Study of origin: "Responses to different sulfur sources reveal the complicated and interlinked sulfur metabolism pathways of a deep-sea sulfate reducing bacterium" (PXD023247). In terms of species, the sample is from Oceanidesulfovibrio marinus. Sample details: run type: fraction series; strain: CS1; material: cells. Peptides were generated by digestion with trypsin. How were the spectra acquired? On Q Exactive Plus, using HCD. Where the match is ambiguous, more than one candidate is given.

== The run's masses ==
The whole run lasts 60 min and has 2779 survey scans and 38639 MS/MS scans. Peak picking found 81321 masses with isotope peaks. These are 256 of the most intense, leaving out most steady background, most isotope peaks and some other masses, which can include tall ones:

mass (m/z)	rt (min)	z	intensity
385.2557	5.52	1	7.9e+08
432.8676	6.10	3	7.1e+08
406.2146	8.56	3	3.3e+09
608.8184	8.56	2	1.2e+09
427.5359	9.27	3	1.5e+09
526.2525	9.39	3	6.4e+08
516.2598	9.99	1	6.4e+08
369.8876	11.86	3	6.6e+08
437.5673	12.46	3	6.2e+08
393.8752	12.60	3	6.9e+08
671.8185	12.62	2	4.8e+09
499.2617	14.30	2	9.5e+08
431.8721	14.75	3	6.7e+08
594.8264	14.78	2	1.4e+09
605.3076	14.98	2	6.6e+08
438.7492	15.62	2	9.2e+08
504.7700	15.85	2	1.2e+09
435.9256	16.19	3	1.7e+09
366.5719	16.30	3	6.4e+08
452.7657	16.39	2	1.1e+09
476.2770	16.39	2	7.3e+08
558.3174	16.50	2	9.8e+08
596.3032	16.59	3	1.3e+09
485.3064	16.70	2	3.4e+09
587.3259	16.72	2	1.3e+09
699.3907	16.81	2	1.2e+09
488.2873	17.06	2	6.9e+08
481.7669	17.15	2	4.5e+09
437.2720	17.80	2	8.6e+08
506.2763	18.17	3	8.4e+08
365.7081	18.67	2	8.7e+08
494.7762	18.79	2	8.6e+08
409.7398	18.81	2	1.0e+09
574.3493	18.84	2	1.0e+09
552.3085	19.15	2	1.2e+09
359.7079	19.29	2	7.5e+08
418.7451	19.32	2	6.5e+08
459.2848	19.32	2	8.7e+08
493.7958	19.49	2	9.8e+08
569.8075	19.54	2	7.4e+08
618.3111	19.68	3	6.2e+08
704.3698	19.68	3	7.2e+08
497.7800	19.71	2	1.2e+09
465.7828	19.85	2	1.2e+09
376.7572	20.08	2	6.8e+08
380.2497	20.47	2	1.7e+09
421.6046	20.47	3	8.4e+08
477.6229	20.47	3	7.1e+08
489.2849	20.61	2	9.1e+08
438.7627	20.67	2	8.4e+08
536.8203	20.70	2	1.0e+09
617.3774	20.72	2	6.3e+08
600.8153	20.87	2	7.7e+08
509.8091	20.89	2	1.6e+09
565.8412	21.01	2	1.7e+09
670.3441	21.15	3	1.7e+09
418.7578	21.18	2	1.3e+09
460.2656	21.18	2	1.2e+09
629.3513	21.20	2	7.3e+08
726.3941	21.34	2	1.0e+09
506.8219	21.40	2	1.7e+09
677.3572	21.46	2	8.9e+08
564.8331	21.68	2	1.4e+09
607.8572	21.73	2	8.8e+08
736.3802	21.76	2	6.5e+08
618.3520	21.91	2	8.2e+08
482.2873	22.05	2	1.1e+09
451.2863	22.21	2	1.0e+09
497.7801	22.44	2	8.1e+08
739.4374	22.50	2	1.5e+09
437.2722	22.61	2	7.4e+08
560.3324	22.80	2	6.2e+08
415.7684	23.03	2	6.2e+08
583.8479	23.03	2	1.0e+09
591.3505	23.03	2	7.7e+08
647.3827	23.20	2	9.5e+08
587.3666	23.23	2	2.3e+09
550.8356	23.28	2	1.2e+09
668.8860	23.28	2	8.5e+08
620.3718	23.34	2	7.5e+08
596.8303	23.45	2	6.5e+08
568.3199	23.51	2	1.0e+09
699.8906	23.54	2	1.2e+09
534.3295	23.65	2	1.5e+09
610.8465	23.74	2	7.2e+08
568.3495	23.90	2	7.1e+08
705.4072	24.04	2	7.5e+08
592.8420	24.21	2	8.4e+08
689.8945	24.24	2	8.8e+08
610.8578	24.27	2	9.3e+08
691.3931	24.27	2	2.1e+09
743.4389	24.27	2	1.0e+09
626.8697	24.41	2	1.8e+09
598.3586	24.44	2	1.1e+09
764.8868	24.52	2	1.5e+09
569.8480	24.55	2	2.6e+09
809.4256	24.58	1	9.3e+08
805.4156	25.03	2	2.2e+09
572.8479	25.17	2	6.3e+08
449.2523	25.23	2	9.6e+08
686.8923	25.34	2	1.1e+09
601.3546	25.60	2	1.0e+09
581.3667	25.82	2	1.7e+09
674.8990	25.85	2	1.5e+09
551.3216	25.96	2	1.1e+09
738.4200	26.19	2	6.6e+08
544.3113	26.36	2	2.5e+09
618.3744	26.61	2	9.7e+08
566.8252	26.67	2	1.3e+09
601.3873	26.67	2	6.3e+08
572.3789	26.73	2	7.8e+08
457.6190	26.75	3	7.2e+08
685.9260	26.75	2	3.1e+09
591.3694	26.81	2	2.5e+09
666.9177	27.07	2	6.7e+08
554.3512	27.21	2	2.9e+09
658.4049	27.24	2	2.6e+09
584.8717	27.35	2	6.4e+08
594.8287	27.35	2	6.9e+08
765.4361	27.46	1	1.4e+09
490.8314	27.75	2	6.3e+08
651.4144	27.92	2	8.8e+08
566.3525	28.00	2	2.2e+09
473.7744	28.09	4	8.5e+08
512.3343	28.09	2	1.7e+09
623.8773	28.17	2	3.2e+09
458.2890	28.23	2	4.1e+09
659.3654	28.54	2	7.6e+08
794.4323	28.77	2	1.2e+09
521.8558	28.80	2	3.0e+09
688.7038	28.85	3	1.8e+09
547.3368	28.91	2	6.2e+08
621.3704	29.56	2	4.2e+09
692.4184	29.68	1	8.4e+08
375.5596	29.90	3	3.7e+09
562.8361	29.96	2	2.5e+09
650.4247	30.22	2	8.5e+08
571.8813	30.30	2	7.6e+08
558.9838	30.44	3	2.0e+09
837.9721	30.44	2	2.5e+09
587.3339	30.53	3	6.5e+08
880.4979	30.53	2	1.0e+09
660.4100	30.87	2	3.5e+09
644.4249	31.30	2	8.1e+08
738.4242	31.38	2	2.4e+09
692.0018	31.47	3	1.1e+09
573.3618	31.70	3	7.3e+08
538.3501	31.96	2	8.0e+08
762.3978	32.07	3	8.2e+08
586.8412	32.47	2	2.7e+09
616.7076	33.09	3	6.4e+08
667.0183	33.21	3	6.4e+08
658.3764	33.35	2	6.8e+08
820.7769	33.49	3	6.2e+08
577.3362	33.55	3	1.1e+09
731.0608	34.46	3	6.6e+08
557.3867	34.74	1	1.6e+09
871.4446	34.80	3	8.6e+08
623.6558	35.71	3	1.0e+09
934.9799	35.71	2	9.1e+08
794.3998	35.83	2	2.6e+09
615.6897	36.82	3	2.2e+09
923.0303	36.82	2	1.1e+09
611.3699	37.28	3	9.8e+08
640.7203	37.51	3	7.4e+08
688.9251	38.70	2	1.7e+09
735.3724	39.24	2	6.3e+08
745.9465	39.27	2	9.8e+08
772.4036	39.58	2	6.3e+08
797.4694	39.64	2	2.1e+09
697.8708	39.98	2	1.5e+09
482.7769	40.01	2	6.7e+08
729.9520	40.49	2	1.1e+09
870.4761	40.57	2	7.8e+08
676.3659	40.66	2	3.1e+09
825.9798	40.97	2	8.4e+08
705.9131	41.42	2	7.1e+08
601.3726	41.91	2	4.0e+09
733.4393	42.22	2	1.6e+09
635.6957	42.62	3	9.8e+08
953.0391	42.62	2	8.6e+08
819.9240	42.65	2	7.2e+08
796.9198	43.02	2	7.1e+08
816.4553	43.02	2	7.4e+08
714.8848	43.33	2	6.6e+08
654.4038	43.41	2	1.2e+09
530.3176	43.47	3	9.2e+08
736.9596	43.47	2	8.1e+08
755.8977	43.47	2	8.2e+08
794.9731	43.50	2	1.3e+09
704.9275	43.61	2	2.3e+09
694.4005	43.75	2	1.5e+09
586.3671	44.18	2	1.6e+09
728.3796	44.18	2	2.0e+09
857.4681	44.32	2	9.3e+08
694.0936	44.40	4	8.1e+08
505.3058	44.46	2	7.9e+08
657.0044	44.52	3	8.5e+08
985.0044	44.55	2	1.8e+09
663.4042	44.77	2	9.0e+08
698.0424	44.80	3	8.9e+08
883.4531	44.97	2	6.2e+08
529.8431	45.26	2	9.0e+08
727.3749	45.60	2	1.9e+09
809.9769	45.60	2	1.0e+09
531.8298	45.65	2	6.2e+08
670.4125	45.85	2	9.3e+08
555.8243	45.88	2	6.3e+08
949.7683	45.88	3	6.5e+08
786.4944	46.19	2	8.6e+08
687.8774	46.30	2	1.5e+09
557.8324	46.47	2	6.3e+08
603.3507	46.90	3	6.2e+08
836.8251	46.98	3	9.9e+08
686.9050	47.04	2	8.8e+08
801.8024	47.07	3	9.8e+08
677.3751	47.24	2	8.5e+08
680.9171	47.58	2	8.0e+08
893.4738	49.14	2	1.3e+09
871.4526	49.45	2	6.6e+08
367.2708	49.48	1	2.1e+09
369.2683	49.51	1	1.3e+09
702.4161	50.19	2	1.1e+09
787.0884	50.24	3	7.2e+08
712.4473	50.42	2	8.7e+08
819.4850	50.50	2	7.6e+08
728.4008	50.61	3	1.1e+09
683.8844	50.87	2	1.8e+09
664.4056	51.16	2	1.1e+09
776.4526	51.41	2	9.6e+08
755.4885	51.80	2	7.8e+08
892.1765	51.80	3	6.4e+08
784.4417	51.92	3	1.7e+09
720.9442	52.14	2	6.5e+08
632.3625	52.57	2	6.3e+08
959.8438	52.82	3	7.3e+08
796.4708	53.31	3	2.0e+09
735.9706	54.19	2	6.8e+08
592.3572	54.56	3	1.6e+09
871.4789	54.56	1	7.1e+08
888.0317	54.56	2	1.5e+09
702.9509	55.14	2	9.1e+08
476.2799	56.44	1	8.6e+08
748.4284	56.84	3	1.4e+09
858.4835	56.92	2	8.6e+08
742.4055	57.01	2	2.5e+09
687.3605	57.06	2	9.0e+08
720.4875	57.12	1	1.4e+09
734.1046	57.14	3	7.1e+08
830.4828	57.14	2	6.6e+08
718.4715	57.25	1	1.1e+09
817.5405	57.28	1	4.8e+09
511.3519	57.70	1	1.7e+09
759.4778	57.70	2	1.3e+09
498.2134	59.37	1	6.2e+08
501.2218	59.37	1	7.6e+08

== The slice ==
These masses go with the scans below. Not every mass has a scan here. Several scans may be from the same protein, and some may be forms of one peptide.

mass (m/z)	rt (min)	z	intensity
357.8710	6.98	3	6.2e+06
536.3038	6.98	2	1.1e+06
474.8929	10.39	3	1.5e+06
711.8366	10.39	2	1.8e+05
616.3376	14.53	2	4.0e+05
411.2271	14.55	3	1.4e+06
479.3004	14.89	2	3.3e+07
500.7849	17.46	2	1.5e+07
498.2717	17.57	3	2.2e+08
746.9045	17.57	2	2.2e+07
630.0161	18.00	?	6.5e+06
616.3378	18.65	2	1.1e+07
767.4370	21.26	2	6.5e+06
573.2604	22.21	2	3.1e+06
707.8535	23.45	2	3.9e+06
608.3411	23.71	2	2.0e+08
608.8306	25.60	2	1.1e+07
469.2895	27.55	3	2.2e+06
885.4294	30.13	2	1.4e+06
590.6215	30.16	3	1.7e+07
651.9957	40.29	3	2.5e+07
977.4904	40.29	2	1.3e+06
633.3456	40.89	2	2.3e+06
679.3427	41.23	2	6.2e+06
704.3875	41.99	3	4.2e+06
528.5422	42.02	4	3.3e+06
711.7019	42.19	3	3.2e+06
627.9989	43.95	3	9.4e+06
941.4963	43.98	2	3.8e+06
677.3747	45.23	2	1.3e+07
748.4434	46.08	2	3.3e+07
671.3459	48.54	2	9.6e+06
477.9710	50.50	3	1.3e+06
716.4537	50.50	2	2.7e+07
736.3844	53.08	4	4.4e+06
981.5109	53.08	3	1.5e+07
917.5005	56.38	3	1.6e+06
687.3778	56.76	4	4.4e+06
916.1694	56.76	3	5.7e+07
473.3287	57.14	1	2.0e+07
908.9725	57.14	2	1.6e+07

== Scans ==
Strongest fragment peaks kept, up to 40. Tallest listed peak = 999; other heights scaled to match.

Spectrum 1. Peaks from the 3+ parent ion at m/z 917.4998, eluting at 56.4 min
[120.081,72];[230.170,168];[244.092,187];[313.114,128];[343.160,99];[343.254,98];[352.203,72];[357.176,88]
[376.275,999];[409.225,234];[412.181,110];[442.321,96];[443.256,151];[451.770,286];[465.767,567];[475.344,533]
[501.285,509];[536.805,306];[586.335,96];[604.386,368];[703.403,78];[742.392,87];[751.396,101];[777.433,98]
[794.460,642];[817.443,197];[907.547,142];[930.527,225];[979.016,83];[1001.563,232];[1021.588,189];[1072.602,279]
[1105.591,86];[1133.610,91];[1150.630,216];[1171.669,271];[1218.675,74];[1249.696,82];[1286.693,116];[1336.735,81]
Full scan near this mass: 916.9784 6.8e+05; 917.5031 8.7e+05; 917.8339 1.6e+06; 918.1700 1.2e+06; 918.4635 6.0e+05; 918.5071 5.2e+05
Peak identities: {"tag ion": 230.170, "int DQ": 244.092, "int VDQ": 343.160, "b1": 343.254, "int ENL": 357.176, "y1": 376.275, "b2": 442.321, "y2": 475.344, "y3": 604.386, "b4": 703.403, "y4-NH3": 777.433, "y4": 794.460, "b5": 817.443, "y5": 907.547, "b6": 930.527, "b7": 1001.563, "y6": 1021.588, "b8": 1072.602, "y7-NH3": 1133.610, "y7": 1150.630, "b9": 1171.669, "y8": 1249.696, "b10": 1286.693, "y9": 1336.735}
Possible identities:
1) (tmt)-IVNM(ox)NIAAVDQSVENLW(kyn)EVK(tmt): 0.90

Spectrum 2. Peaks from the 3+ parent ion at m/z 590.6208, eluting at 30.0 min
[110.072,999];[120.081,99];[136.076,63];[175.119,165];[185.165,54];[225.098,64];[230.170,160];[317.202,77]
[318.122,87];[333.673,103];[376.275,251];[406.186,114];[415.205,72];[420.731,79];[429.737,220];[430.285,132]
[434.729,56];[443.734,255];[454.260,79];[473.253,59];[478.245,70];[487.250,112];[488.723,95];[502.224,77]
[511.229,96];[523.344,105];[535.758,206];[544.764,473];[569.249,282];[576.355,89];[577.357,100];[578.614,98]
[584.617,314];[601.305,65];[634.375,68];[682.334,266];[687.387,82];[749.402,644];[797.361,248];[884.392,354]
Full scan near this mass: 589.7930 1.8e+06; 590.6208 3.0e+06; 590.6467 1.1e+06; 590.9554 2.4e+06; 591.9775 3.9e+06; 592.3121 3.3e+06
Peak identities: {"imm. H": 110.072, "imm. F": 120.081, "imm. Y": 136.076, "y1": 175.119, "int HS": 225.098, "tag ion": 230.170, "b1": 317.202, "y2-NH3": 318.122, "y3": 406.186, "b2": 430.285, "b6-H2O++": 434.729, "b6++": 443.734, "b7-H2O++": 478.245, "b7++": 487.250, "y8-H2O++": 502.224, "y8++": 511.229, "b8-H2O++": 535.758, "b8++": 544.764, "y4": 569.249, "b3": 577.357, "precursor-H2O+++": 584.617, "b9++": 601.305, "b4": 634.375, "y5": 682.334, "b5": 749.402, "y6": 797.361, "y7": 884.392}
Possible identities:
1) (tmt)-SIFGDHSDIYAC(cam)R: 0.99

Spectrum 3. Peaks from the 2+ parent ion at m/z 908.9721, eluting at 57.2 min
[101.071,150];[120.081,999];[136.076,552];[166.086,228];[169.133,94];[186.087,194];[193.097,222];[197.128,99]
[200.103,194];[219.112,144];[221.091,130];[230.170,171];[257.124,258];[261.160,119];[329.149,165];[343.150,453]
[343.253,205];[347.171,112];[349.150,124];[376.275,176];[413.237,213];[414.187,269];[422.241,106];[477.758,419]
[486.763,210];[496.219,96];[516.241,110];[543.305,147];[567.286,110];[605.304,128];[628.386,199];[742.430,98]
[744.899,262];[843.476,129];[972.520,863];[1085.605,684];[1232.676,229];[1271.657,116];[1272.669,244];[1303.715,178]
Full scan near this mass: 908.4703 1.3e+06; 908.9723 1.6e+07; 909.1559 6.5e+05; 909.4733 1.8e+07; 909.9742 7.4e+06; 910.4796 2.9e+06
Peak identities: {"imm. Q": 101.071, "imm. F": 120.081, "imm. Y": 136.076, "y1": 166.086, "int QG": 186.087, "int GY-CO": 193.097, "int AQ": 200.103, "int FA": 219.112, "int GY": 221.091, "tag ion": 230.170, "int AQG": 257.124, "int LF": 261.160, "y2": 329.149, "b1": 343.253, "int FAQ": 347.171, "int QGY": 349.150, "y4-H2O": 496.219, "b4": 628.386, "b5": 742.430, "b6": 843.476, "b7": 972.520, "b8": 1085.605, "b9": 1232.676, "b10": 1303.715}
Possible identities:
1) (tmt)-IIGDNTELFAQGYF: 0.99

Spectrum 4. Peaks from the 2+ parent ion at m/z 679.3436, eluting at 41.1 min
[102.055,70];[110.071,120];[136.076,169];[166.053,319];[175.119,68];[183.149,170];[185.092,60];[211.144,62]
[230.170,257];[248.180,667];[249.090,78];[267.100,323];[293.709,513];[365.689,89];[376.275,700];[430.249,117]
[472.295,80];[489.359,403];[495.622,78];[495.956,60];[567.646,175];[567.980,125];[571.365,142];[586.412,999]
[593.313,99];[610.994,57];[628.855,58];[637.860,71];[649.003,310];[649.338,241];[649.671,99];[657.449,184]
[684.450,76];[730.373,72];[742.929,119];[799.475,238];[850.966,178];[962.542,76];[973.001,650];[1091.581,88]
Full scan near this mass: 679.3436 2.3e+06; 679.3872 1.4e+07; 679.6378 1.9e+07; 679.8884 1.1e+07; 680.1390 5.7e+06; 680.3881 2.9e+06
Peak identities: {"imm. E": 102.055, "imm. Y": 136.076, "y1": 166.053, "tag ion": 230.170, "y2-H2O": 249.090, "y2": 267.100, "b2": 472.295, "b3": 571.365, "b4": 684.450, "b5": 799.475, "b6": 962.542, "b7": 1091.581}
Possible identities:
1) (tmt)-IEVIDYETM(ox): 0.99

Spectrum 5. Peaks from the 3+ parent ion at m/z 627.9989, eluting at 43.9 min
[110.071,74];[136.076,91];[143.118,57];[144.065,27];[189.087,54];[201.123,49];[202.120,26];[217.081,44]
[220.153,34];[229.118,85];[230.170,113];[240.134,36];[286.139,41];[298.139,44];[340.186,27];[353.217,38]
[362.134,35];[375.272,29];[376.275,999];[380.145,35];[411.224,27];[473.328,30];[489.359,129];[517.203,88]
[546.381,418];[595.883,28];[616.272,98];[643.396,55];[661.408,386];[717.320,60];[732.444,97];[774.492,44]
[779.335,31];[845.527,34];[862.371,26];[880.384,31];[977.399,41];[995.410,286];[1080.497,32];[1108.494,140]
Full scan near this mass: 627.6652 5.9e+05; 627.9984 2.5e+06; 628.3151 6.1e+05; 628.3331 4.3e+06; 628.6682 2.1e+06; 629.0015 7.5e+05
Peak identities: {"imm. H": 110.071, "imm. Y": 136.076, "a2": 189.087, "int DI-CO": 201.123, "b2": 217.081, "int DI": 229.118, "tag ion": 230.170, "int LDG": 286.139, "b3-H2O": 362.134, "y1": 376.275, "b3": 380.145, "y2": 489.359, "int HTYD": 517.203, "y3": 546.381, "b5": 616.272, "y4-H2O": 643.396, "y4": 661.408, "b6": 717.320, "y5": 774.492, "b7-H2O": 862.371, "b7": 880.384, "b8-H2O": 977.399, "b8": 995.410, "a9": 1080.497, "b9": 1108.494}
Possible identities:
1) DTYVHTYDILDGIK(tmt): 0.99

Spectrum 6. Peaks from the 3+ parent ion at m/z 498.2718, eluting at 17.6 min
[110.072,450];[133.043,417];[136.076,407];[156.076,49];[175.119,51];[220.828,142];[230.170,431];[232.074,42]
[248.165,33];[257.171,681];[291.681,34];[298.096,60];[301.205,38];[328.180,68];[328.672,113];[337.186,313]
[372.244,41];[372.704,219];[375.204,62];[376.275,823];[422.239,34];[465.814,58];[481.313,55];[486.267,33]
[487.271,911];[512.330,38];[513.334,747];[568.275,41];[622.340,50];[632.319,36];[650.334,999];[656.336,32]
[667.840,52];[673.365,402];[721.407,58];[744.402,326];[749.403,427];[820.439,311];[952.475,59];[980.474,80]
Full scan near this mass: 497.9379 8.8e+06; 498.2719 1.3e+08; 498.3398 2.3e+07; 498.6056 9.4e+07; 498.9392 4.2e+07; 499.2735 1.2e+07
Peak identities: {"imm. H": 110.072, "imm. C(cam)": 133.043, "imm. Y": 136.076, "tag ion": 230.170, "int AC(cam)": 232.074, "y2++": 257.171, "int C(cam)H": 298.096, "b1": 301.205, "y3-NH3++": 328.672, "y3++": 337.186, "b2": 372.244, "y4++": 372.704, "y1": 376.275, "y5++": 422.239, "b3": 487.271, "y2": 513.334, "a4": 622.340, "b4-H2O": 632.319, "b4": 650.334, "y3-NH3": 656.336, "y3": 673.365, "a5": 721.407, "y4": 744.402, "b5": 749.403, "b6": 820.439, "a7": 952.475, "b7": 980.474}
Possible identities:
1) (tmt)-AADYVAC(cam)HK(tmt): 0.99

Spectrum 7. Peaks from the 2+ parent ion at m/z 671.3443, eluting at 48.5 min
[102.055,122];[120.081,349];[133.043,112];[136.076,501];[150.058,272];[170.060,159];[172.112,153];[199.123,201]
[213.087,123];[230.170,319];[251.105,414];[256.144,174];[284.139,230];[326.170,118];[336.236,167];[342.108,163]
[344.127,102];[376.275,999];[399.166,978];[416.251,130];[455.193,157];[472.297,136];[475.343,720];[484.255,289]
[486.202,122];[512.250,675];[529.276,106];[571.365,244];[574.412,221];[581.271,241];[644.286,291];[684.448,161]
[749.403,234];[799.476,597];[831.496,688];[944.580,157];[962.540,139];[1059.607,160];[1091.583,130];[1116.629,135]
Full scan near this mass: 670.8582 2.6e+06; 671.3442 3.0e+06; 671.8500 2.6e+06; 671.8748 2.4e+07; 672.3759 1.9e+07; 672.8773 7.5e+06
Against scan 4, the neutral mass is about 16.00 Da lighter. Shared peaks include that scan's b2, b3, b4, b5, b6 and b7. Moved by the same mass: scan 4's y1 to 150.058, y2 to 251.105.
Peak identities: {"imm. E": 102.055, "imm. Y": 136.076, "y1": 150.058, "tag ion": 230.170, "y2": 251.105, "b2": 472.297, "b3": 571.365, "b4": 684.448, "b5": 799.476, "b6": 962.540, "b7": 1091.583}
Possible identities:
1) (tmt)-IEVIDYETM: 0.99

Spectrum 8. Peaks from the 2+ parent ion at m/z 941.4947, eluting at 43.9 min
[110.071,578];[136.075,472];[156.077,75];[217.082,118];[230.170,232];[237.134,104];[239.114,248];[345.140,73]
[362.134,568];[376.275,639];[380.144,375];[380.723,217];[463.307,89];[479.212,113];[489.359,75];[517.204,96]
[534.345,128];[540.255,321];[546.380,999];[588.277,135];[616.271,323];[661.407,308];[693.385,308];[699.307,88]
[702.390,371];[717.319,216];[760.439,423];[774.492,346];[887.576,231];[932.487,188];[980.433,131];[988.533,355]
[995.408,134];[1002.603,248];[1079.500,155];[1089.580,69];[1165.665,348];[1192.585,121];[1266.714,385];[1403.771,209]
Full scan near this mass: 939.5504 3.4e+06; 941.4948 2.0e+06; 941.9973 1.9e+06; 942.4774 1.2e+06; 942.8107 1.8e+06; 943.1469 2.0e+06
Same neutral mass as scan 5, at another charge and at about the same time. Shared peaks include scan 5's b5, b6, b8, y1, y2, y3, y4 and y5.
Peak identities: {"imm. H": 110.071, "imm. Y": 136.075, "b2": 217.082, "tag ion": 230.170, "int VH": 237.134, "int HT": 239.114, "b3-H2O": 362.134, "y1": 376.275, "b3": 380.144, "b4": 479.212, "y2": 489.359, "int HTYD": 517.204, "y3": 546.380, "a5": 588.277, "b5": 616.271, "y4": 661.407, "y10-H2O++": 693.385, "b6-H2O": 699.307, "y10++": 702.390, "b6": 717.319, "y5": 774.492, "y6": 887.576, "precursor-H2O++": 932.487, "b8": 995.408, "y7": 1002.603, "y8": 1165.665, "y9": 1266.714, "y10": 1403.771}
Possible identities:
1) DTYVHTYDILDGIK(tmt): 0.99

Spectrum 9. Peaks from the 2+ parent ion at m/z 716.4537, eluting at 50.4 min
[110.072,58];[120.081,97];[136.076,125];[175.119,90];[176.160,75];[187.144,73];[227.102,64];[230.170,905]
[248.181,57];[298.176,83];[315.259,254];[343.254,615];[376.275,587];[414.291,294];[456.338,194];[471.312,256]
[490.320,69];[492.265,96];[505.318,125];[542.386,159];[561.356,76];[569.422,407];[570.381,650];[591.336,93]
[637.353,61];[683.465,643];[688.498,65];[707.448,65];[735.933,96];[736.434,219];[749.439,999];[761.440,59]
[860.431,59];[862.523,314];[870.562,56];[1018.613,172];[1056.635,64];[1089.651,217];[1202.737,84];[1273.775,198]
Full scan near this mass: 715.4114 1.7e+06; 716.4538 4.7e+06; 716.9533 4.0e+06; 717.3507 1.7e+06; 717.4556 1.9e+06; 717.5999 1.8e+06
Peak identities: {"imm. F": 120.081, "tag ion": 230.170, "a1": 315.259, "b1": 343.254, "y1": 376.275, "b2": 414.291, "b3": 471.312, "y2": 505.318, "a4": 542.386, "b4": 570.381, "b5": 683.465, "precursor-H2O++": 707.448, "y4": 749.439, "y5": 862.523, "y7": 1018.613, "b8": 1056.635, "y8": 1089.651}
Possible identities:
1) (tmt)-LAGVLPFEK(tmt): 0.99

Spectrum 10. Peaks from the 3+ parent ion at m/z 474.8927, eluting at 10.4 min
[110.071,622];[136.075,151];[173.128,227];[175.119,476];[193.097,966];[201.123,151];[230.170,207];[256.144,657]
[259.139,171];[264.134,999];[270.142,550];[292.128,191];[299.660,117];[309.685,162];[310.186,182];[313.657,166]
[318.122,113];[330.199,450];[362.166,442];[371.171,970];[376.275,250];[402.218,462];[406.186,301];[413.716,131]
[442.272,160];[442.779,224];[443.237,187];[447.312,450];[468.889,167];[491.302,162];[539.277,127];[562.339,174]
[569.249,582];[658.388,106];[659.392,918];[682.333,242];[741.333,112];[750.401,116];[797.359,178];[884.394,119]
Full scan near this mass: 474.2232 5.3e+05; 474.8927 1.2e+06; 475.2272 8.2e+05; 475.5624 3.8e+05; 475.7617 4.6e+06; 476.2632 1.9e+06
Compared with scan 2, this peptide measures about 347.18 Da lighter. Recurring here: scan 2's y1, y3, y4, y5, y6 and y7. Moved by the same mass, divided by the ion's charge: scan 2's b5 to 402.218 (b2 here), b6++ to 270.142 (b3++ here), b7++ to 313.657 (b4++ here), b8++ to 371.171 (b5++ here).
Peak identities: {"imm. H": 110.071, "imm. Y": 136.075, "y1": 175.119, "tag ion": 230.170, "b3++": 270.142, "b4++": 313.657, "y2-NH3": 318.122, "b5-H2O++": 362.166, "b5++": 371.171, "b2": 402.218, "y3": 406.186, "precursor-H2O+++": 468.889, "b3": 539.277, "y4": 569.249, "y5": 682.333, "b5": 741.333, "y6": 797.359, "y7": 884.394}
Possible identities:
1) (tmt)-GDHSDIYAC(cam)R: 0.99

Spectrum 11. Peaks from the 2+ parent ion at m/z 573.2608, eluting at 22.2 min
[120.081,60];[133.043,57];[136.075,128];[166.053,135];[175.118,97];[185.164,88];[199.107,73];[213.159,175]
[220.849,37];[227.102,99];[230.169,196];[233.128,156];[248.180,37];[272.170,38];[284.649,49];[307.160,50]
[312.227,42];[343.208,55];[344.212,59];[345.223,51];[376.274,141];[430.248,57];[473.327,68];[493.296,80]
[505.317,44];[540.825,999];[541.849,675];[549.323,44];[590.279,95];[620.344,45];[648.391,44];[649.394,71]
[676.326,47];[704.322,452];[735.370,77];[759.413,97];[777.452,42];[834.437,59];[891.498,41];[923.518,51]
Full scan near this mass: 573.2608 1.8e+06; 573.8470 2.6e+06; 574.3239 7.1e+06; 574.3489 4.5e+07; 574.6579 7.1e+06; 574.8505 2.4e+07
Peak identities: no ion series assigned
Possible identities: no peptide assigned

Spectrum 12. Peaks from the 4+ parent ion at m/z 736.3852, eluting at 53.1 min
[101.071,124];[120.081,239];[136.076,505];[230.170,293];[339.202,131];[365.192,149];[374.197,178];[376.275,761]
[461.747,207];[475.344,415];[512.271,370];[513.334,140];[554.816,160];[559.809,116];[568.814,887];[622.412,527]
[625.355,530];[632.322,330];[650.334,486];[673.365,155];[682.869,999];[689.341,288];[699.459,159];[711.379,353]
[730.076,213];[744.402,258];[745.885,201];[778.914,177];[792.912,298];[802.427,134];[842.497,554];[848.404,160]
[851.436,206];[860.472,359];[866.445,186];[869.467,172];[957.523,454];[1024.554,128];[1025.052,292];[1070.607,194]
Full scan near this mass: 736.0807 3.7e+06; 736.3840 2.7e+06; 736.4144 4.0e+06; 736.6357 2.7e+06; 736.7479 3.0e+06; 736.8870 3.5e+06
Compared with scan 6, the neutral mass is about 1449.72 Da heavier. The peaks in common include scan 6's y1, y2, y3 and y4.
Peak identities: {"imm. Q": 101.071, "imm. F": 120.081, "imm. Y": 136.076, "tag ion": 230.170, "int PIQ": 339.202, "y1": 376.275, "y2": 513.334, "y9++": 632.322, "b4": 650.334, "y3": 673.365, "y10++": 689.341, "y4": 744.402, "y11++": 745.885, "y12++": 802.427, "b6": 860.472}
Possible identities:
1) (tmt)-FGESPIQSTYLINAADYVAC(cam)HK(tmt): 0.90

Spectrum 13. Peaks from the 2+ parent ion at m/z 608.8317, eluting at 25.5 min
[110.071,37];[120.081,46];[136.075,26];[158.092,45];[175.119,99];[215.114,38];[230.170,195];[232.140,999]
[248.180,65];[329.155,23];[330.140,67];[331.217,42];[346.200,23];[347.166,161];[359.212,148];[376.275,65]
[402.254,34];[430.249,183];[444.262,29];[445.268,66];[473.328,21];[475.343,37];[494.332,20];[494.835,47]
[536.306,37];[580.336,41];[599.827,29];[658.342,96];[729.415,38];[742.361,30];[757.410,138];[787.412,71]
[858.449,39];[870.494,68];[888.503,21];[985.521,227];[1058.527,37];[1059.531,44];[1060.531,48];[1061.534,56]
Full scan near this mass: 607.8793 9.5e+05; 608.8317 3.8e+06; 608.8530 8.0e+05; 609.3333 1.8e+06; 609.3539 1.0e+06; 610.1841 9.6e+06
Peak identities: {"y1-NH3": 158.092, "y1": 175.119, "y2-NH3": 215.114, "tag ion": 230.170, "y2": 232.140, "y3-H2O": 329.155, "y3-NH3": 330.140, "a1": 331.217, "y3": 347.166, "b1": 359.212, "a2": 402.254, "b2": 430.249, "precursor-H2O++": 599.827, "b4": 658.342, "a5": 729.415, "b5": 757.410, "y7": 787.412, "y8": 858.449, "b6": 870.494, "b7": 985.521}
Possible identities:
1) (tmt)-EAPMVIN(deam)GR: 0.99

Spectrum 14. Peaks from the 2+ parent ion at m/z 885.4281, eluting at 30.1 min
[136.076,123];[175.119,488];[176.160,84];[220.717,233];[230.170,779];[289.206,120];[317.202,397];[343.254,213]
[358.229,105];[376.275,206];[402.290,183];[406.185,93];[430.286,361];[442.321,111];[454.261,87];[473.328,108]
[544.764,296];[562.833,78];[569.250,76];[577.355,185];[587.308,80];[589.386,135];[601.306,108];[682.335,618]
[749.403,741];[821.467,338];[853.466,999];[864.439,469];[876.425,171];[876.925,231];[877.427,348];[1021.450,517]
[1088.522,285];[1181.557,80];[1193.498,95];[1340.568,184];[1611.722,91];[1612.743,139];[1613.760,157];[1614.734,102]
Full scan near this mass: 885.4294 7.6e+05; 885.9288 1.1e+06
The same neutral mass as scan 2, at another charge and at about the same time. Shared peaks include that scan's b3, b5, b8++, b9++, y1, y3, y4 and y5.
Peak identities: {"imm. Y": 136.076, "y1": 175.119, "tag ion": 230.170, "a1": 289.206, "b1": 317.202, "a2": 402.290, "y3": 406.185, "b2": 430.286, "b8++": 544.764, "y4": 569.250, "b3": 577.355, "b9++": 601.306, "y5": 682.335, "b5": 749.403, "precursor-H2O++": 876.425, "precursor-H2O++ 13C": 876.925, "precursor-H2O++ 13C2": 877.427, "y8": 1021.450, "b8": 1088.522, "y10": 1193.498, "y11": 1340.568}
Possible identities:
1) (tmt)-SIFGDHSDIYAC(cam)R: 0.99

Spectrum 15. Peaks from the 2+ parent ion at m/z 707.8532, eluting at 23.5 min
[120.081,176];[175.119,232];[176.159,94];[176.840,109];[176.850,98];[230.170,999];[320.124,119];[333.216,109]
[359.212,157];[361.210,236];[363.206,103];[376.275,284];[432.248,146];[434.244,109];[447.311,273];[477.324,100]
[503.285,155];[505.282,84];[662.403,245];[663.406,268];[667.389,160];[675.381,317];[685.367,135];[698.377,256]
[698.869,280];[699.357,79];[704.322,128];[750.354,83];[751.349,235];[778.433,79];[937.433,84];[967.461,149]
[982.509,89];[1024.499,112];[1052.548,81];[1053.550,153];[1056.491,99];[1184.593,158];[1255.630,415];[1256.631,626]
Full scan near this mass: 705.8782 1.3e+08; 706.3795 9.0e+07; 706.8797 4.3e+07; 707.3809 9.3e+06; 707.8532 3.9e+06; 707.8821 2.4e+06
Peak identities: {"y1": 175.119, "tag ion": 230.170, "b1": 359.212, "y3-NH3": 434.244, "b4": 704.322, "y8": 1056.491}
Possible identities:
1) (tmt)-EAC(cam)NPYYLR: 0.90

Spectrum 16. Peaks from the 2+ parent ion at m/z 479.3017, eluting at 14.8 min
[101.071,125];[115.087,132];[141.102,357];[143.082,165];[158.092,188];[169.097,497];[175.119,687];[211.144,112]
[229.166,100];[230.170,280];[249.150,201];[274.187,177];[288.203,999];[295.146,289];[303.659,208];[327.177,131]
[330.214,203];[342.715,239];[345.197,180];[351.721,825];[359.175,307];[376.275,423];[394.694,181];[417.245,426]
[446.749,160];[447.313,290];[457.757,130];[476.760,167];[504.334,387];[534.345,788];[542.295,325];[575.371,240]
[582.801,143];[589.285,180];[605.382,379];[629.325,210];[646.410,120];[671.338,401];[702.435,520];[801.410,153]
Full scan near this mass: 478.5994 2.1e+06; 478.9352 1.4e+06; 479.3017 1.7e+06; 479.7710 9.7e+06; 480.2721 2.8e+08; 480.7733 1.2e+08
Peak identities: {"a2": 115.087, "b2": 143.082, "tag ion": 230.170, "y5-H2O++": 342.715, "y5++": 351.721, "y1": 376.275, "y2": 447.313, "y3": 534.345, "y4": 605.382, "y5": 702.435}
Possible identities:
1) AALPASAK(tmt): 0.99

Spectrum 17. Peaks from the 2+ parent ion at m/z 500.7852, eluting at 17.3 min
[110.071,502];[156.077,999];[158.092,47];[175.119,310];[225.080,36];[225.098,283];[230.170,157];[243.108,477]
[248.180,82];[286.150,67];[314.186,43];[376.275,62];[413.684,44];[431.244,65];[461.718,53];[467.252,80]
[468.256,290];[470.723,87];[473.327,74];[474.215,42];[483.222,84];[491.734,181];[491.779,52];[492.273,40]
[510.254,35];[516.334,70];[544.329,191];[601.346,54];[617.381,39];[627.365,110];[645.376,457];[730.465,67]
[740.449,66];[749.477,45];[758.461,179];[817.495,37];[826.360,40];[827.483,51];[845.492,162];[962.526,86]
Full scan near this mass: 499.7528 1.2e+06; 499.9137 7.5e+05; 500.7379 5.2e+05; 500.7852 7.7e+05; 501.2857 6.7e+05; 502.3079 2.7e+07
Peak identities: {"imm. H": 110.071, "y1": 156.077, "y2-H2O": 225.098, "tag ion": 230.170, "y2": 243.108, "b3": 431.244, "precursor-H2O++": 491.779, "precursor-NH3++": 492.273, "a4": 516.334, "b4": 544.329, "a5": 617.381, "b5-H2O": 627.365, "b5": 645.376, "a6": 730.465, "b6-H2O": 740.449, "b6": 758.461, "a7": 817.495, "b7-H2O": 827.483, "b7": 845.492}
Possible identities:
1) (tmt)-SGGITISH: 0.99

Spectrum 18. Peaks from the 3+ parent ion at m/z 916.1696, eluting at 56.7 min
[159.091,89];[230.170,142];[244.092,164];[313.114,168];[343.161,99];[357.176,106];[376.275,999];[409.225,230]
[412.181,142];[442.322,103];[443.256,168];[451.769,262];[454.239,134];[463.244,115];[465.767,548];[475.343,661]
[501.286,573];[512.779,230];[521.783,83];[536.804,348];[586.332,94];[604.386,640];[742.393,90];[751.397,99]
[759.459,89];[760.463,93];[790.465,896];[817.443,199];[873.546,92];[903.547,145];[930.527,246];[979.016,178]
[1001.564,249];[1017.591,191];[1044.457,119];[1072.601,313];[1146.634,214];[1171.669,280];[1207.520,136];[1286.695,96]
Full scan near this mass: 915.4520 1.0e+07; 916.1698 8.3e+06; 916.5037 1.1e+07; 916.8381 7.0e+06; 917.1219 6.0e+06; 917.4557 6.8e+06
Relative to scan 1, the neutral mass is about 3.99 Da lighter. Recurring here: scan 1's b6, b7, b8, b9, b10, y1, y2 and y3. Shifted by that mass: that scan's y4 to 790.465, y5 to 903.547, y6 to 1017.591, y7 to 1146.634.
Peak identities: {"imm. W": 159.091, "tag ion": 230.170, "int DQ": 244.092, "int VDQ": 343.161, "int ENL": 357.176, "y1": 376.275, "b2": 442.322, "y2": 475.343, "y3": 604.386, "y4": 790.465, "b5": 817.443, "y5": 903.547, "b6": 930.527, "b7": 1001.564, "y6": 1017.591, "b8": 1072.601, "y7": 1146.634, "b9": 1171.669, "b10": 1286.695}
Possible identities:
1) (tmt)-IVNM(ox)NIAAVDQSVENLWEVK(tmt): 0.99

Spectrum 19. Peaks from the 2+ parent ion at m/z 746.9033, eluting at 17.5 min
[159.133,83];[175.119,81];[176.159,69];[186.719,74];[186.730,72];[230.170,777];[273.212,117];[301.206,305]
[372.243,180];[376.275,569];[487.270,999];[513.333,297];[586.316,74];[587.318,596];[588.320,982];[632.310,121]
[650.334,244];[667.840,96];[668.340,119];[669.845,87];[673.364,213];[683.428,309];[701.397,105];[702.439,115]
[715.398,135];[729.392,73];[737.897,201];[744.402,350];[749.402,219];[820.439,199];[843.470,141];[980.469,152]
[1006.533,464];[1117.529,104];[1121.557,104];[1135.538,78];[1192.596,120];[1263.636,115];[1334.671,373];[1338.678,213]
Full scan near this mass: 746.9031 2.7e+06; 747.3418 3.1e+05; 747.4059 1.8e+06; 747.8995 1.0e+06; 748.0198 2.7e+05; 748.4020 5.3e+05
Same neutral mass as scan 6, in a different charge state and at about the same time. The peaks in common include that scan's b4, b5, b6, b7, y1, y2, y3 and y4.
Peak identities: {"tag ion": 230.170, "a1": 273.212, "b1": 301.206, "b2": 372.243, "y1": 376.275, "b3": 487.270, "y2": 513.333, "b4": 650.334, "y3": 673.364, "precursor-H2O++": 737.897, "y4": 744.402, "b5": 749.402, "b6": 820.439, "y5": 843.470, "b7": 980.469, "y6": 1006.533, "b8": 1117.529, "y7": 1121.557, "y8": 1192.596}
Possible identities:
1) (tmt)-AADYVAC(cam)HK(tmt): 0.99

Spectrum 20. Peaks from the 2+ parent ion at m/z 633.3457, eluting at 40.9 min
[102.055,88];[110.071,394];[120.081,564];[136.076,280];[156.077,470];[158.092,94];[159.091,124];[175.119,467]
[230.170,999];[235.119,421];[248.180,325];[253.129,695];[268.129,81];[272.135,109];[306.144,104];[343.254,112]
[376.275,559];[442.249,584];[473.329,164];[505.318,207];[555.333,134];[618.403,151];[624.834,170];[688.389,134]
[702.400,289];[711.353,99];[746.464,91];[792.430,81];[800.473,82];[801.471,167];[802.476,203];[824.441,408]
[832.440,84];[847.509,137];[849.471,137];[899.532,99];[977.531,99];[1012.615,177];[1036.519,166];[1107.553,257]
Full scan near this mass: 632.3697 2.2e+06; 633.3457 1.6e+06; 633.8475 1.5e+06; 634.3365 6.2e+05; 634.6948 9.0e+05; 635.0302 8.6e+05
Peak identities: {"imm. F": 120.081, "y1-NH3": 158.092, "y1": 175.119, "tag ion": 230.170, "y2-NH3": 272.135, "b2": 442.249, "b3": 555.333, "precursor-NH3++": 624.834, "b4": 702.400, "y5": 711.353, "y6": 824.441, "b5": 849.471, "b6": 977.531}
Possible identities:
1) (tmt)-PDIFFQNR: 0.99

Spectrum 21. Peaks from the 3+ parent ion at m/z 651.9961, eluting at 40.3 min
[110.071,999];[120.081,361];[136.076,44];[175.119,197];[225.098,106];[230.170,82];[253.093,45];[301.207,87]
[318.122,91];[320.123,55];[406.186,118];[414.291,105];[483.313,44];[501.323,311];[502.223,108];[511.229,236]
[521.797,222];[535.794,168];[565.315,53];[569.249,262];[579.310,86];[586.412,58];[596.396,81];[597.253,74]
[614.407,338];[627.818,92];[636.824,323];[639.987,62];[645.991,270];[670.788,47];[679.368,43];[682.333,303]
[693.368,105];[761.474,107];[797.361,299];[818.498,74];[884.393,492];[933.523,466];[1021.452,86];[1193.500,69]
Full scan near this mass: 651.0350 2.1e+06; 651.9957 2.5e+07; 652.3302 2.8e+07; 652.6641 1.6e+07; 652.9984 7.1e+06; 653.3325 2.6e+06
Against scan 14, this peptide measures about 184.12 Da heavier. Shared peaks include scan 14's y1, y3, y4, y5, y8 and y10. Moved by the same mass, divided by the ion's charge: scan 14's b1 to 501.323 (b3 here), b2 to 614.407 (b4 here), b3 to 761.474 (b5 here), b5 to 933.523 (b7 here), b8++ to 636.824 (b10++ here).
Peak identities: {"imm. H": 110.071, "imm. F": 120.081, "imm. Y": 136.076, "y1": 175.119, "int HS": 225.098, "tag ion": 230.170, "int DH": 253.093, "b1": 301.207, "y2-NH3": 318.122, "int FGD": 320.123, "y3": 406.186, "b2": 414.291, "b3-H2O": 483.313, "b3": 501.323, "y8-H2O++": 502.223, "y8++": 511.229, "b8++": 535.794, "y4": 569.249, "b9++": 579.310, "a4": 586.412, "b4-H2O": 596.396, "y10++": 597.253, "b4": 614.407, "b10-H2O++": 627.818, "b10++": 636.824, "precursor-H2O+++": 645.991, "y11++": 670.788, "y5": 682.333, "b11++": 693.368, "b5": 761.474, "y6": 797.361, "b6": 818.498, "y7": 884.393, "b7": 933.523, "y8": 1021.452, "y10": 1193.500}
Possible identities:
1) (tmt)-ALSIFGDHSDIYAC(cam)R: 0.99

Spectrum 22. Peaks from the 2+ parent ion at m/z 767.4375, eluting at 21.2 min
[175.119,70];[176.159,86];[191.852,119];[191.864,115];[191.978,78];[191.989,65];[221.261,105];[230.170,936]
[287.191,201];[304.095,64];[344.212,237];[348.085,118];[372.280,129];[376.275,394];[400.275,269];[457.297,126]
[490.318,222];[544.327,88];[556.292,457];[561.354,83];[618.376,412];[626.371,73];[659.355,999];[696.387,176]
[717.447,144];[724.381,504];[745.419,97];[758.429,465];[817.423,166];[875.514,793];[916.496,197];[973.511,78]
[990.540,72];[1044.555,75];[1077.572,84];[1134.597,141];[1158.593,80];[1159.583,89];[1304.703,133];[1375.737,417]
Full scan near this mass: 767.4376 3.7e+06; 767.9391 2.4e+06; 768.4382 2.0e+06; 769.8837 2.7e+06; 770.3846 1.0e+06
Peak identities: {"tag ion": 230.170, "b1": 287.191, "a2": 372.280, "y1": 376.275, "b2": 400.275, "b3": 457.297, "y2": 490.318, "b4": 544.327, "y3": 561.354, "y4": 618.376, "b5": 659.355, "y5": 717.447, "precursor-H2O++": 758.429, "b7": 817.423, "y7": 875.514, "b8": 916.496, "b9": 973.511, "y8": 990.540, "b10": 1044.555, "y9": 1077.572, "y10": 1134.597, "b11": 1158.593}
Possible identities:
1) (tmt)-GLGSDGTVGANK(tmt): 0.99

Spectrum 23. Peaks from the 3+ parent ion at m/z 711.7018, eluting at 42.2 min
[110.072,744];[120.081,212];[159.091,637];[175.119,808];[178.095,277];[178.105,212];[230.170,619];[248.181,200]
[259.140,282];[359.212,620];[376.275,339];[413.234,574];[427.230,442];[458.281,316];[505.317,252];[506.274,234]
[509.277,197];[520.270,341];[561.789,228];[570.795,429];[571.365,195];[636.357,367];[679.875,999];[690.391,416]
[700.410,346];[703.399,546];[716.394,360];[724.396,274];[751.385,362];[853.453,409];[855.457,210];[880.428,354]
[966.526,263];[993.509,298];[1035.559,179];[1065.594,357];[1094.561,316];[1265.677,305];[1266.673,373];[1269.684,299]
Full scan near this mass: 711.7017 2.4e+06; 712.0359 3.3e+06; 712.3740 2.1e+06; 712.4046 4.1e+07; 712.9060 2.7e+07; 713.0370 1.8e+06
Peak identities: {"imm. H": 110.072, "imm. W": 159.091, "tag ion": 230.170, "y1": 376.275, "b5++": 427.230, "y2": 505.317, "b6++": 520.270, "b7-H2O++": 561.789, "b7++": 570.795, "y3": 636.357, "b4": 716.394, "y4": 751.385, "b5": 853.453, "y5": 880.428, "y6": 993.509, "y7": 1094.561}
Possible identities:
1) (tmt)-VLNC(cam)HWTLEDMEK(tmt): 0.99

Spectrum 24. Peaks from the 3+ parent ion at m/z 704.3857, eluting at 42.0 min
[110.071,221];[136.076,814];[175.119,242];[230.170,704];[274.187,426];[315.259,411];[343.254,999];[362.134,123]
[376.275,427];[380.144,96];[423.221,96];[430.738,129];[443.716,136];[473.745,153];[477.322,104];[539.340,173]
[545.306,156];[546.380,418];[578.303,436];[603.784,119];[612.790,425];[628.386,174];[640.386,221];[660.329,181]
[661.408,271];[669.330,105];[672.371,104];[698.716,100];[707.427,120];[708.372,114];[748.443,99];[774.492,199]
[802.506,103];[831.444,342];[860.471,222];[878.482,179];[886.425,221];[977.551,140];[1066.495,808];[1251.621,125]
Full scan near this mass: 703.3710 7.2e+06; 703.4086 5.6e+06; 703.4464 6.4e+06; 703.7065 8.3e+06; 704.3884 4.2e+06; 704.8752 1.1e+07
Against scan 5, this peptide measures about 229.16 Da heavier. Recurring here: that scan's y1, y3, y4 and y5.
Peak identities: {"imm. H": 110.071, "imm. Y": 136.076, "tag ion": 230.170, "int TYD-H2O": 362.134, "y1": 376.275, "int TYD": 380.144, "b5++": 423.221, "b6++": 473.745, "y3": 546.380, "b8-H2O++": 603.784, "b8++": 612.790, "b9-H2O++": 660.329, "y4": 661.408, "b9++": 669.330, "precursor-NH3+++": 698.716, "b4": 708.372, "y5": 774.492}
Possible identities:
1) (tmt)-DTYVHTYDILDGIK(tmt): 0.98

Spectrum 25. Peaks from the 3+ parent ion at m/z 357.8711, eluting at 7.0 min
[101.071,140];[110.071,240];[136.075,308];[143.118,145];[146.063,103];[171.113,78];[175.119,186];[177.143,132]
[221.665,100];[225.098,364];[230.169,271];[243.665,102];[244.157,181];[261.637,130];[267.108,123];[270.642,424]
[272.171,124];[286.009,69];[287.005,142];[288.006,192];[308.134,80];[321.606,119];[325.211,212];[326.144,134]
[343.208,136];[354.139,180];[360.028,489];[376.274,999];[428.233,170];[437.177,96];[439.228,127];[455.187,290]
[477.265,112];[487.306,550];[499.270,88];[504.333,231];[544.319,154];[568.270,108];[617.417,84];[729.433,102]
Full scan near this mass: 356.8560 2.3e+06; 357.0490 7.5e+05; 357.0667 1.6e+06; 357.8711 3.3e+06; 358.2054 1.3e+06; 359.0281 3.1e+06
Peak identities: {"imm. Q": 101.071, "imm. H": 110.071, "int SH": 225.098, "tag ion": 230.169, "y2-NH3++": 244.157, "int HE": 267.108, "b3-H2O": 308.134, "b3": 326.144, "int SHE": 354.139, "y1": 376.274, "b4-H2O": 437.177, "b4": 455.187, "y6-NH3++": 477.265, "y2-NH3": 487.306, "y2": 504.333, "b5": 568.270, "y3": 617.417, "y4-NH3": 729.433}
Possible identities:
1) TSHEIQK(tmt): 0.98

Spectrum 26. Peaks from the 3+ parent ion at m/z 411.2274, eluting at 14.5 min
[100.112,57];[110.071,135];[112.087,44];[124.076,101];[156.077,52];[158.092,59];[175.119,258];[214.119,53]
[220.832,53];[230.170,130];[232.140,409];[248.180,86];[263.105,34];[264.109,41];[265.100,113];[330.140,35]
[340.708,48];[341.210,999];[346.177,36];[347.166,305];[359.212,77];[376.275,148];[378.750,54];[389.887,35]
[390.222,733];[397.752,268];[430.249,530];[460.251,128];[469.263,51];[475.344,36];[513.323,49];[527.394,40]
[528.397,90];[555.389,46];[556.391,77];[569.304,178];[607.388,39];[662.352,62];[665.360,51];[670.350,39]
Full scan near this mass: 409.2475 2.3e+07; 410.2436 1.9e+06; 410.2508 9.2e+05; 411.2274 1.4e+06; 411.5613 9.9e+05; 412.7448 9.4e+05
Against scan 13, this peptide measures about 15.01 Da heavier. Recurring here: scan 13's b1, b2, y1 and y2.
Peak identities: {"imm. R-NH3": 112.087, "y1-NH3": 158.092, "y1": 175.119, "tag ion": 230.170, "y2": 232.140, "b1": 359.212, "b2": 430.249}
Possible identities:
1) (tmt)-EAPM(ox)VINGR: 0.99

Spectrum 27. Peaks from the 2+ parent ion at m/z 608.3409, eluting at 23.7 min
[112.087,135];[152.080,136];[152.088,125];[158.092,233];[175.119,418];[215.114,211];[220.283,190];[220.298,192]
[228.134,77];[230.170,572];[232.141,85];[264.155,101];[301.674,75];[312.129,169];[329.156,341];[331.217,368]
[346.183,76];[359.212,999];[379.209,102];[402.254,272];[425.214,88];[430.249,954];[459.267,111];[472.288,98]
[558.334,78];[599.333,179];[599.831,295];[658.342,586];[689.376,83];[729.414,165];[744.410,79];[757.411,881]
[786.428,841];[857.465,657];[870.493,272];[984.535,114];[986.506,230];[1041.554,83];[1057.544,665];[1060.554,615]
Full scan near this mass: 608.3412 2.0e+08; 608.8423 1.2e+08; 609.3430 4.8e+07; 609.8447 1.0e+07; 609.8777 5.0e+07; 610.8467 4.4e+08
Compared with scan 13, this peptide measures about 0.98 Da lighter. Shared peaks include scan 13's b1, b2, b4, b5, b6, y1 and y2. Moved by the same mass: scan 13's b7 to 984.535, y3 to 346.183, y7 to 786.428, y8 to 857.465.
Peak identities: {"imm. R-NH3": 112.087, "y1-NH3": 158.092, "y1": 175.119, "y2-NH3": 215.114, "int IN": 228.134, "tag ion": 230.170, "y2": 232.141, "y3-NH3": 329.156, "a1": 331.217, "y3": 346.183, "b1": 359.212, "a2": 402.254, "b2": 430.249, "y4": 459.267, "y5": 558.334, "precursor-H2O++": 599.333, "precursor-NH3++": 599.831, "b4": 658.342, "y6": 689.376, "a5": 729.414, "b5": 757.411, "y7": 786.428, "y8": 857.465, "b6": 870.493, "b7": 984.535, "b8": 1041.554}
Possible identities:
1) (tmt)-EAPMVINGR: 0.99

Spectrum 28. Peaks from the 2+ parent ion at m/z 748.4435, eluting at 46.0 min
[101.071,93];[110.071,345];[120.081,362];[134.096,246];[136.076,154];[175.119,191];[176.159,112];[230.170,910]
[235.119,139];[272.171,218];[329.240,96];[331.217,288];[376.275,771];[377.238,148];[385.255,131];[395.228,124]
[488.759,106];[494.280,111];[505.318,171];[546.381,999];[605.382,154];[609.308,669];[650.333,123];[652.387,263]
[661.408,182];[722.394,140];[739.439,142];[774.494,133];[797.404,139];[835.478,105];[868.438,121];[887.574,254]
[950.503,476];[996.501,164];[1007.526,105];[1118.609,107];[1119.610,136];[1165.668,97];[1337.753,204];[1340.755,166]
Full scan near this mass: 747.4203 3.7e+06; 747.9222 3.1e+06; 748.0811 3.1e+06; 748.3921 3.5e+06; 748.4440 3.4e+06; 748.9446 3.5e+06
Relative to scan 8, the neutral mass is about 386.10 Da lighter. Recurring here: scan 8's y1, y3, y4, y5, y6 and y8. Shifted by that mass: scan 8's b6 to 331.217 (b1 here), b8 to 609.308 (b3 here).
Peak identities: {"imm. Y": 136.076, "tag ion": 230.170, "b1": 331.217, "y1": 376.275, "b2": 494.280, "y3": 546.381, "b3": 609.308, "y4": 661.408, "b4": 722.394, "precursor-H2O++": 739.439, "y5": 774.494, "b5": 835.478, "y6": 887.574, "b6": 950.503, "b7": 1007.526, "y8": 1165.668}
Possible identities:
1) (tmt)-TYDILDGIK(tmt): 0.99

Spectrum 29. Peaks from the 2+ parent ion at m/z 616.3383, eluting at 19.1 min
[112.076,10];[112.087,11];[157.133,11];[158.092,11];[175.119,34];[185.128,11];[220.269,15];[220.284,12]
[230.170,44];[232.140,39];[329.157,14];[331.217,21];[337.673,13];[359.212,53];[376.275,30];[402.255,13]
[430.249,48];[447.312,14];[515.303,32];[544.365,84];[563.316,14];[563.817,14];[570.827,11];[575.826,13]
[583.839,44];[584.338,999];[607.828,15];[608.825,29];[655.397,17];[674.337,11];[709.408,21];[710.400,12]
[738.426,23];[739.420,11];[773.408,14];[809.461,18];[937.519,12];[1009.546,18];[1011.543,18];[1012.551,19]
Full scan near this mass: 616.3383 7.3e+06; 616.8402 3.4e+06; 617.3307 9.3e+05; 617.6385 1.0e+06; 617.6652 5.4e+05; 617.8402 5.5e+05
The same neutral mass as scan 26, at another charge, but 5 min later. Shared peaks include that scan's b1, b2, y1 and y2.
Peak identities: {"imm. R-NH3": 112.087, "y1-NH3": 158.092, "y1": 175.119, "tag ion": 230.170, "y2": 232.140, "y3-NH3": 329.157, "a1": 331.217, "b1": 359.212, "a2": 402.255, "b2": 430.249, "precursor-CH4SO++": 584.338, "precursor-NH3++": 607.828, "b4": 674.337, "b5-CH4SO": 709.408, "y7-CH4SO": 738.426, "b5": 773.408, "y8-CH4SO": 809.461}
Possible identities:
1) (tmt)-EAPM(ox)VINGR: 0.90

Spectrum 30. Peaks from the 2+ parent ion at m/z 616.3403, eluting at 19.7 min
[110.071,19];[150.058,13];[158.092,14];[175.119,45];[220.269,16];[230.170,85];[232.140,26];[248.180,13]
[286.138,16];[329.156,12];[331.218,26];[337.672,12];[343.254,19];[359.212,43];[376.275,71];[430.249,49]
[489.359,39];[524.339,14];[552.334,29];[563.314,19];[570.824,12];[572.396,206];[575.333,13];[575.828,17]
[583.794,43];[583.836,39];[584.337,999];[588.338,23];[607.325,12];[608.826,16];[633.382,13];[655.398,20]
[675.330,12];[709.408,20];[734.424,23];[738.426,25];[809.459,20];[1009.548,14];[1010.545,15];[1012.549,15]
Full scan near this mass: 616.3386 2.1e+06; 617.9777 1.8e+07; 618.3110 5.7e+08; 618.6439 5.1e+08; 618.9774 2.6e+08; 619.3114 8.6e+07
Same precursor as scan 29. Recurring here: scan 29's b1, b2, y1 and y2.
Peak identities: {"y1-NH3": 158.092, "y1": 175.119, "tag ion": 230.170, "y2": 232.140, "y3-NH3": 329.156, "a1": 331.218, "b1": 359.212, "b2": 430.249, "precursor-CH4SO++": 584.337, "precursor-H2O++": 607.325, "b5-CH4SO": 709.408, "y7-CH4SO": 738.426, "y8-CH4SO": 809.459}
Possible identities:
1) (tmt)-EAPM(ox)VINGR: 0.90

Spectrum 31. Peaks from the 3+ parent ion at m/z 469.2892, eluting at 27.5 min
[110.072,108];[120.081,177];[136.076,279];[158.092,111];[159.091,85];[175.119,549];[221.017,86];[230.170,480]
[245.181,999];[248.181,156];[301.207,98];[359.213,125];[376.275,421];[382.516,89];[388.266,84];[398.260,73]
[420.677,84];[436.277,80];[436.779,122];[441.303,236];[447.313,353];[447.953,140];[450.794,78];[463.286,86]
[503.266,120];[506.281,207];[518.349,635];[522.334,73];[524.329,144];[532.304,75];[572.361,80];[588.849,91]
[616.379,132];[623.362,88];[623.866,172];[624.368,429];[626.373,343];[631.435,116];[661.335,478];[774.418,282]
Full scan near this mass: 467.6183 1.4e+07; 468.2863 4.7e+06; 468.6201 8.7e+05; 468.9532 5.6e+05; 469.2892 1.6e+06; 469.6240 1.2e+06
Peak identities: {"imm. F": 120.081, "y1-NH3": 158.092, "y1": 175.119, "tag ion": 230.170, "b1": 359.213, "y6++": 450.794, "precursor-H2O+++": 463.286, "b2": 506.281, "y7++": 524.329, "b7++": 616.379}
Possible identities:
1) (tmt)-EFPASLK(tmt)R: 0.20
2) (tmt)-SESQLIAAK(tmt) selected as M+1: 0.20
3) other: 0.60
Different peptides fit this precursor.

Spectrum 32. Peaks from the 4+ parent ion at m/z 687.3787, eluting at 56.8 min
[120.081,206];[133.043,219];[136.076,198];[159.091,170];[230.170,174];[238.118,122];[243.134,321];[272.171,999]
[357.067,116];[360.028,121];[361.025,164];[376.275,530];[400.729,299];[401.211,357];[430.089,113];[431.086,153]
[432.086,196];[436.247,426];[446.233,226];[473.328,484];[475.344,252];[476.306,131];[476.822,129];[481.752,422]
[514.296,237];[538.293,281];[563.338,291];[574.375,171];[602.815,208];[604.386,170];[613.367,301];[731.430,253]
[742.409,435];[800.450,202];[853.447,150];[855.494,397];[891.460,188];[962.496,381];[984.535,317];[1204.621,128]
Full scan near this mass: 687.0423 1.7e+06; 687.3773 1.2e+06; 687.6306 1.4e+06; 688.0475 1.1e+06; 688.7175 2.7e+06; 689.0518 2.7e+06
Same neutral mass as scan 18, in a different charge state and at about the same time. Shared peaks include that scan's y1, y2 and y3.
Peak identities: {"imm. W": 159.091, "tag ion": 230.170, "y1": 376.275, "y2": 475.344, "y3": 604.386, "b7-NH3": 984.535}
Possible identities:
1) (tmt)-IVNM(ox)NIAAVDQSVENLWEVK(tmt): 0.60
2) other: 0.40

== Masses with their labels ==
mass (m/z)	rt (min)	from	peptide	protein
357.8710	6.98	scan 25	TSHEIQK(tmt)	nifJ
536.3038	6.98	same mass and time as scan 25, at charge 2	TSHEIQK(tmt)	nifJ
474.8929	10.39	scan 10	(tmt)-GDHSDIYAC(cam)R	nifJ
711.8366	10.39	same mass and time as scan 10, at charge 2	(tmt)-GDHSDIYAC(cam)R	nifJ
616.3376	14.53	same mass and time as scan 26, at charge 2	(tmt)-EAPM(ox)VINGR	nifJ
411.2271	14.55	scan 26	(tmt)-EAPM(ox)VINGR	nifJ
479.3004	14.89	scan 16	AALPASAK(tmt)	nifJ
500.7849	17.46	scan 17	(tmt)-SGGITISH	nifJ
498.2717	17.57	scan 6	(tmt)-AADYVAC(cam)HK(tmt)	nifJ
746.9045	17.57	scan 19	(tmt)-AADYVAC(cam)HK(tmt)	nifJ
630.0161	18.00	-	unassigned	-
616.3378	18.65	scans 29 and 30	(tmt)-EAPM(ox)VINGR	nifJ
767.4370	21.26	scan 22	(tmt)-GLGSDGTVGANK(tmt)	nifJ
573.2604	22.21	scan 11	unassigned	-
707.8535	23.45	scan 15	(tmt)-EAC(cam)NPYYLR	nifJ
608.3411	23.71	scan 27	(tmt)-EAPMVINGR	nifJ
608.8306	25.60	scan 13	(tmt)-EAPMVIN(deam)GR	nifJ
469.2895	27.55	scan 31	(tmt)-EFPASLK(tmt)R (only a guess)	nifJ, if the peptide is right
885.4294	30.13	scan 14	(tmt)-SIFGDHSDIYAC(cam)R	nifJ
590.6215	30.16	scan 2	(tmt)-SIFGDHSDIYAC(cam)R	nifJ
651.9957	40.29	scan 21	(tmt)-ALSIFGDHSDIYAC(cam)R	nifJ
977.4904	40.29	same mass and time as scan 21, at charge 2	(tmt)-ALSIFGDHSDIYAC(cam)R	nifJ
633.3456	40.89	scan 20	(tmt)-PDIFFQNR	nifJ
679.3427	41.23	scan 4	(tmt)-IEVIDYETM(ox)	nifJ
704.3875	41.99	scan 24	(tmt)-DTYVHTYDILDGIK(tmt)	nifJ
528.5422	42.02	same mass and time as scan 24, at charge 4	(tmt)-DTYVHTYDILDGIK(tmt)	nifJ
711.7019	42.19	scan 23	(tmt)-VLNC(cam)HWTLEDMEK(tmt)	nifJ
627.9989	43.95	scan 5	DTYVHTYDILDGIK(tmt)	nifJ
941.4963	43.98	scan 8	DTYVHTYDILDGIK(tmt)	nifJ
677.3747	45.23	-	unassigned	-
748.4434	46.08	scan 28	(tmt)-TYDILDGIK(tmt)	nifJ
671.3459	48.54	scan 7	(tmt)-IEVIDYETM	nifJ
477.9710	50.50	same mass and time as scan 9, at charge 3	(tmt)-LAGVLPFEK(tmt)	nifJ
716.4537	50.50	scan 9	(tmt)-LAGVLPFEK(tmt)	nifJ
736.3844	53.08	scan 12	(tmt)-FGESPIQSTYLINAADYVAC(cam)HK(tmt)	nifJ
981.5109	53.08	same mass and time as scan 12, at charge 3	(tmt)-FGESPIQSTYLINAADYVAC(cam)HK(tmt)	nifJ
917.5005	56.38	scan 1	(tmt)-IVNM(ox)NIAAVDQSVENLW(kyn)EVK(tmt)	nifJ
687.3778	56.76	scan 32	(tmt)-IVNM(ox)NIAAVDQSVENLWEVK(tmt) (uncertain)	nifJ, if the peptide is right
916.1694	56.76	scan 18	(tmt)-IVNM(ox)NIAAVDQSVENLWEVK(tmt)	nifJ
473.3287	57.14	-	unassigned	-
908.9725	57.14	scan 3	(tmt)-IIGDNTELFAQGYF	nifJ

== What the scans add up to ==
- Scans 1, 2, 3, 4, 5, 6, 7, 8, 9, 10, 12, 13, 14, 15, 16, 17, 18, 19, 20, 21, 22, 23, 24, 25, 26, 27, 28, 29 and 30: 19 peptides of Pyruvate:ferredoxin oxidoreductase (nifJ, A0ABX6NC80). These scans cover residues 120-134, 176-191, 222-238, 315-322, 353-361, 422-433, 438-451, 458-465, 468-503, 509-521, 567-575 and 595-614 of its 1219 residues. Scans 31 and 32 may belong here too.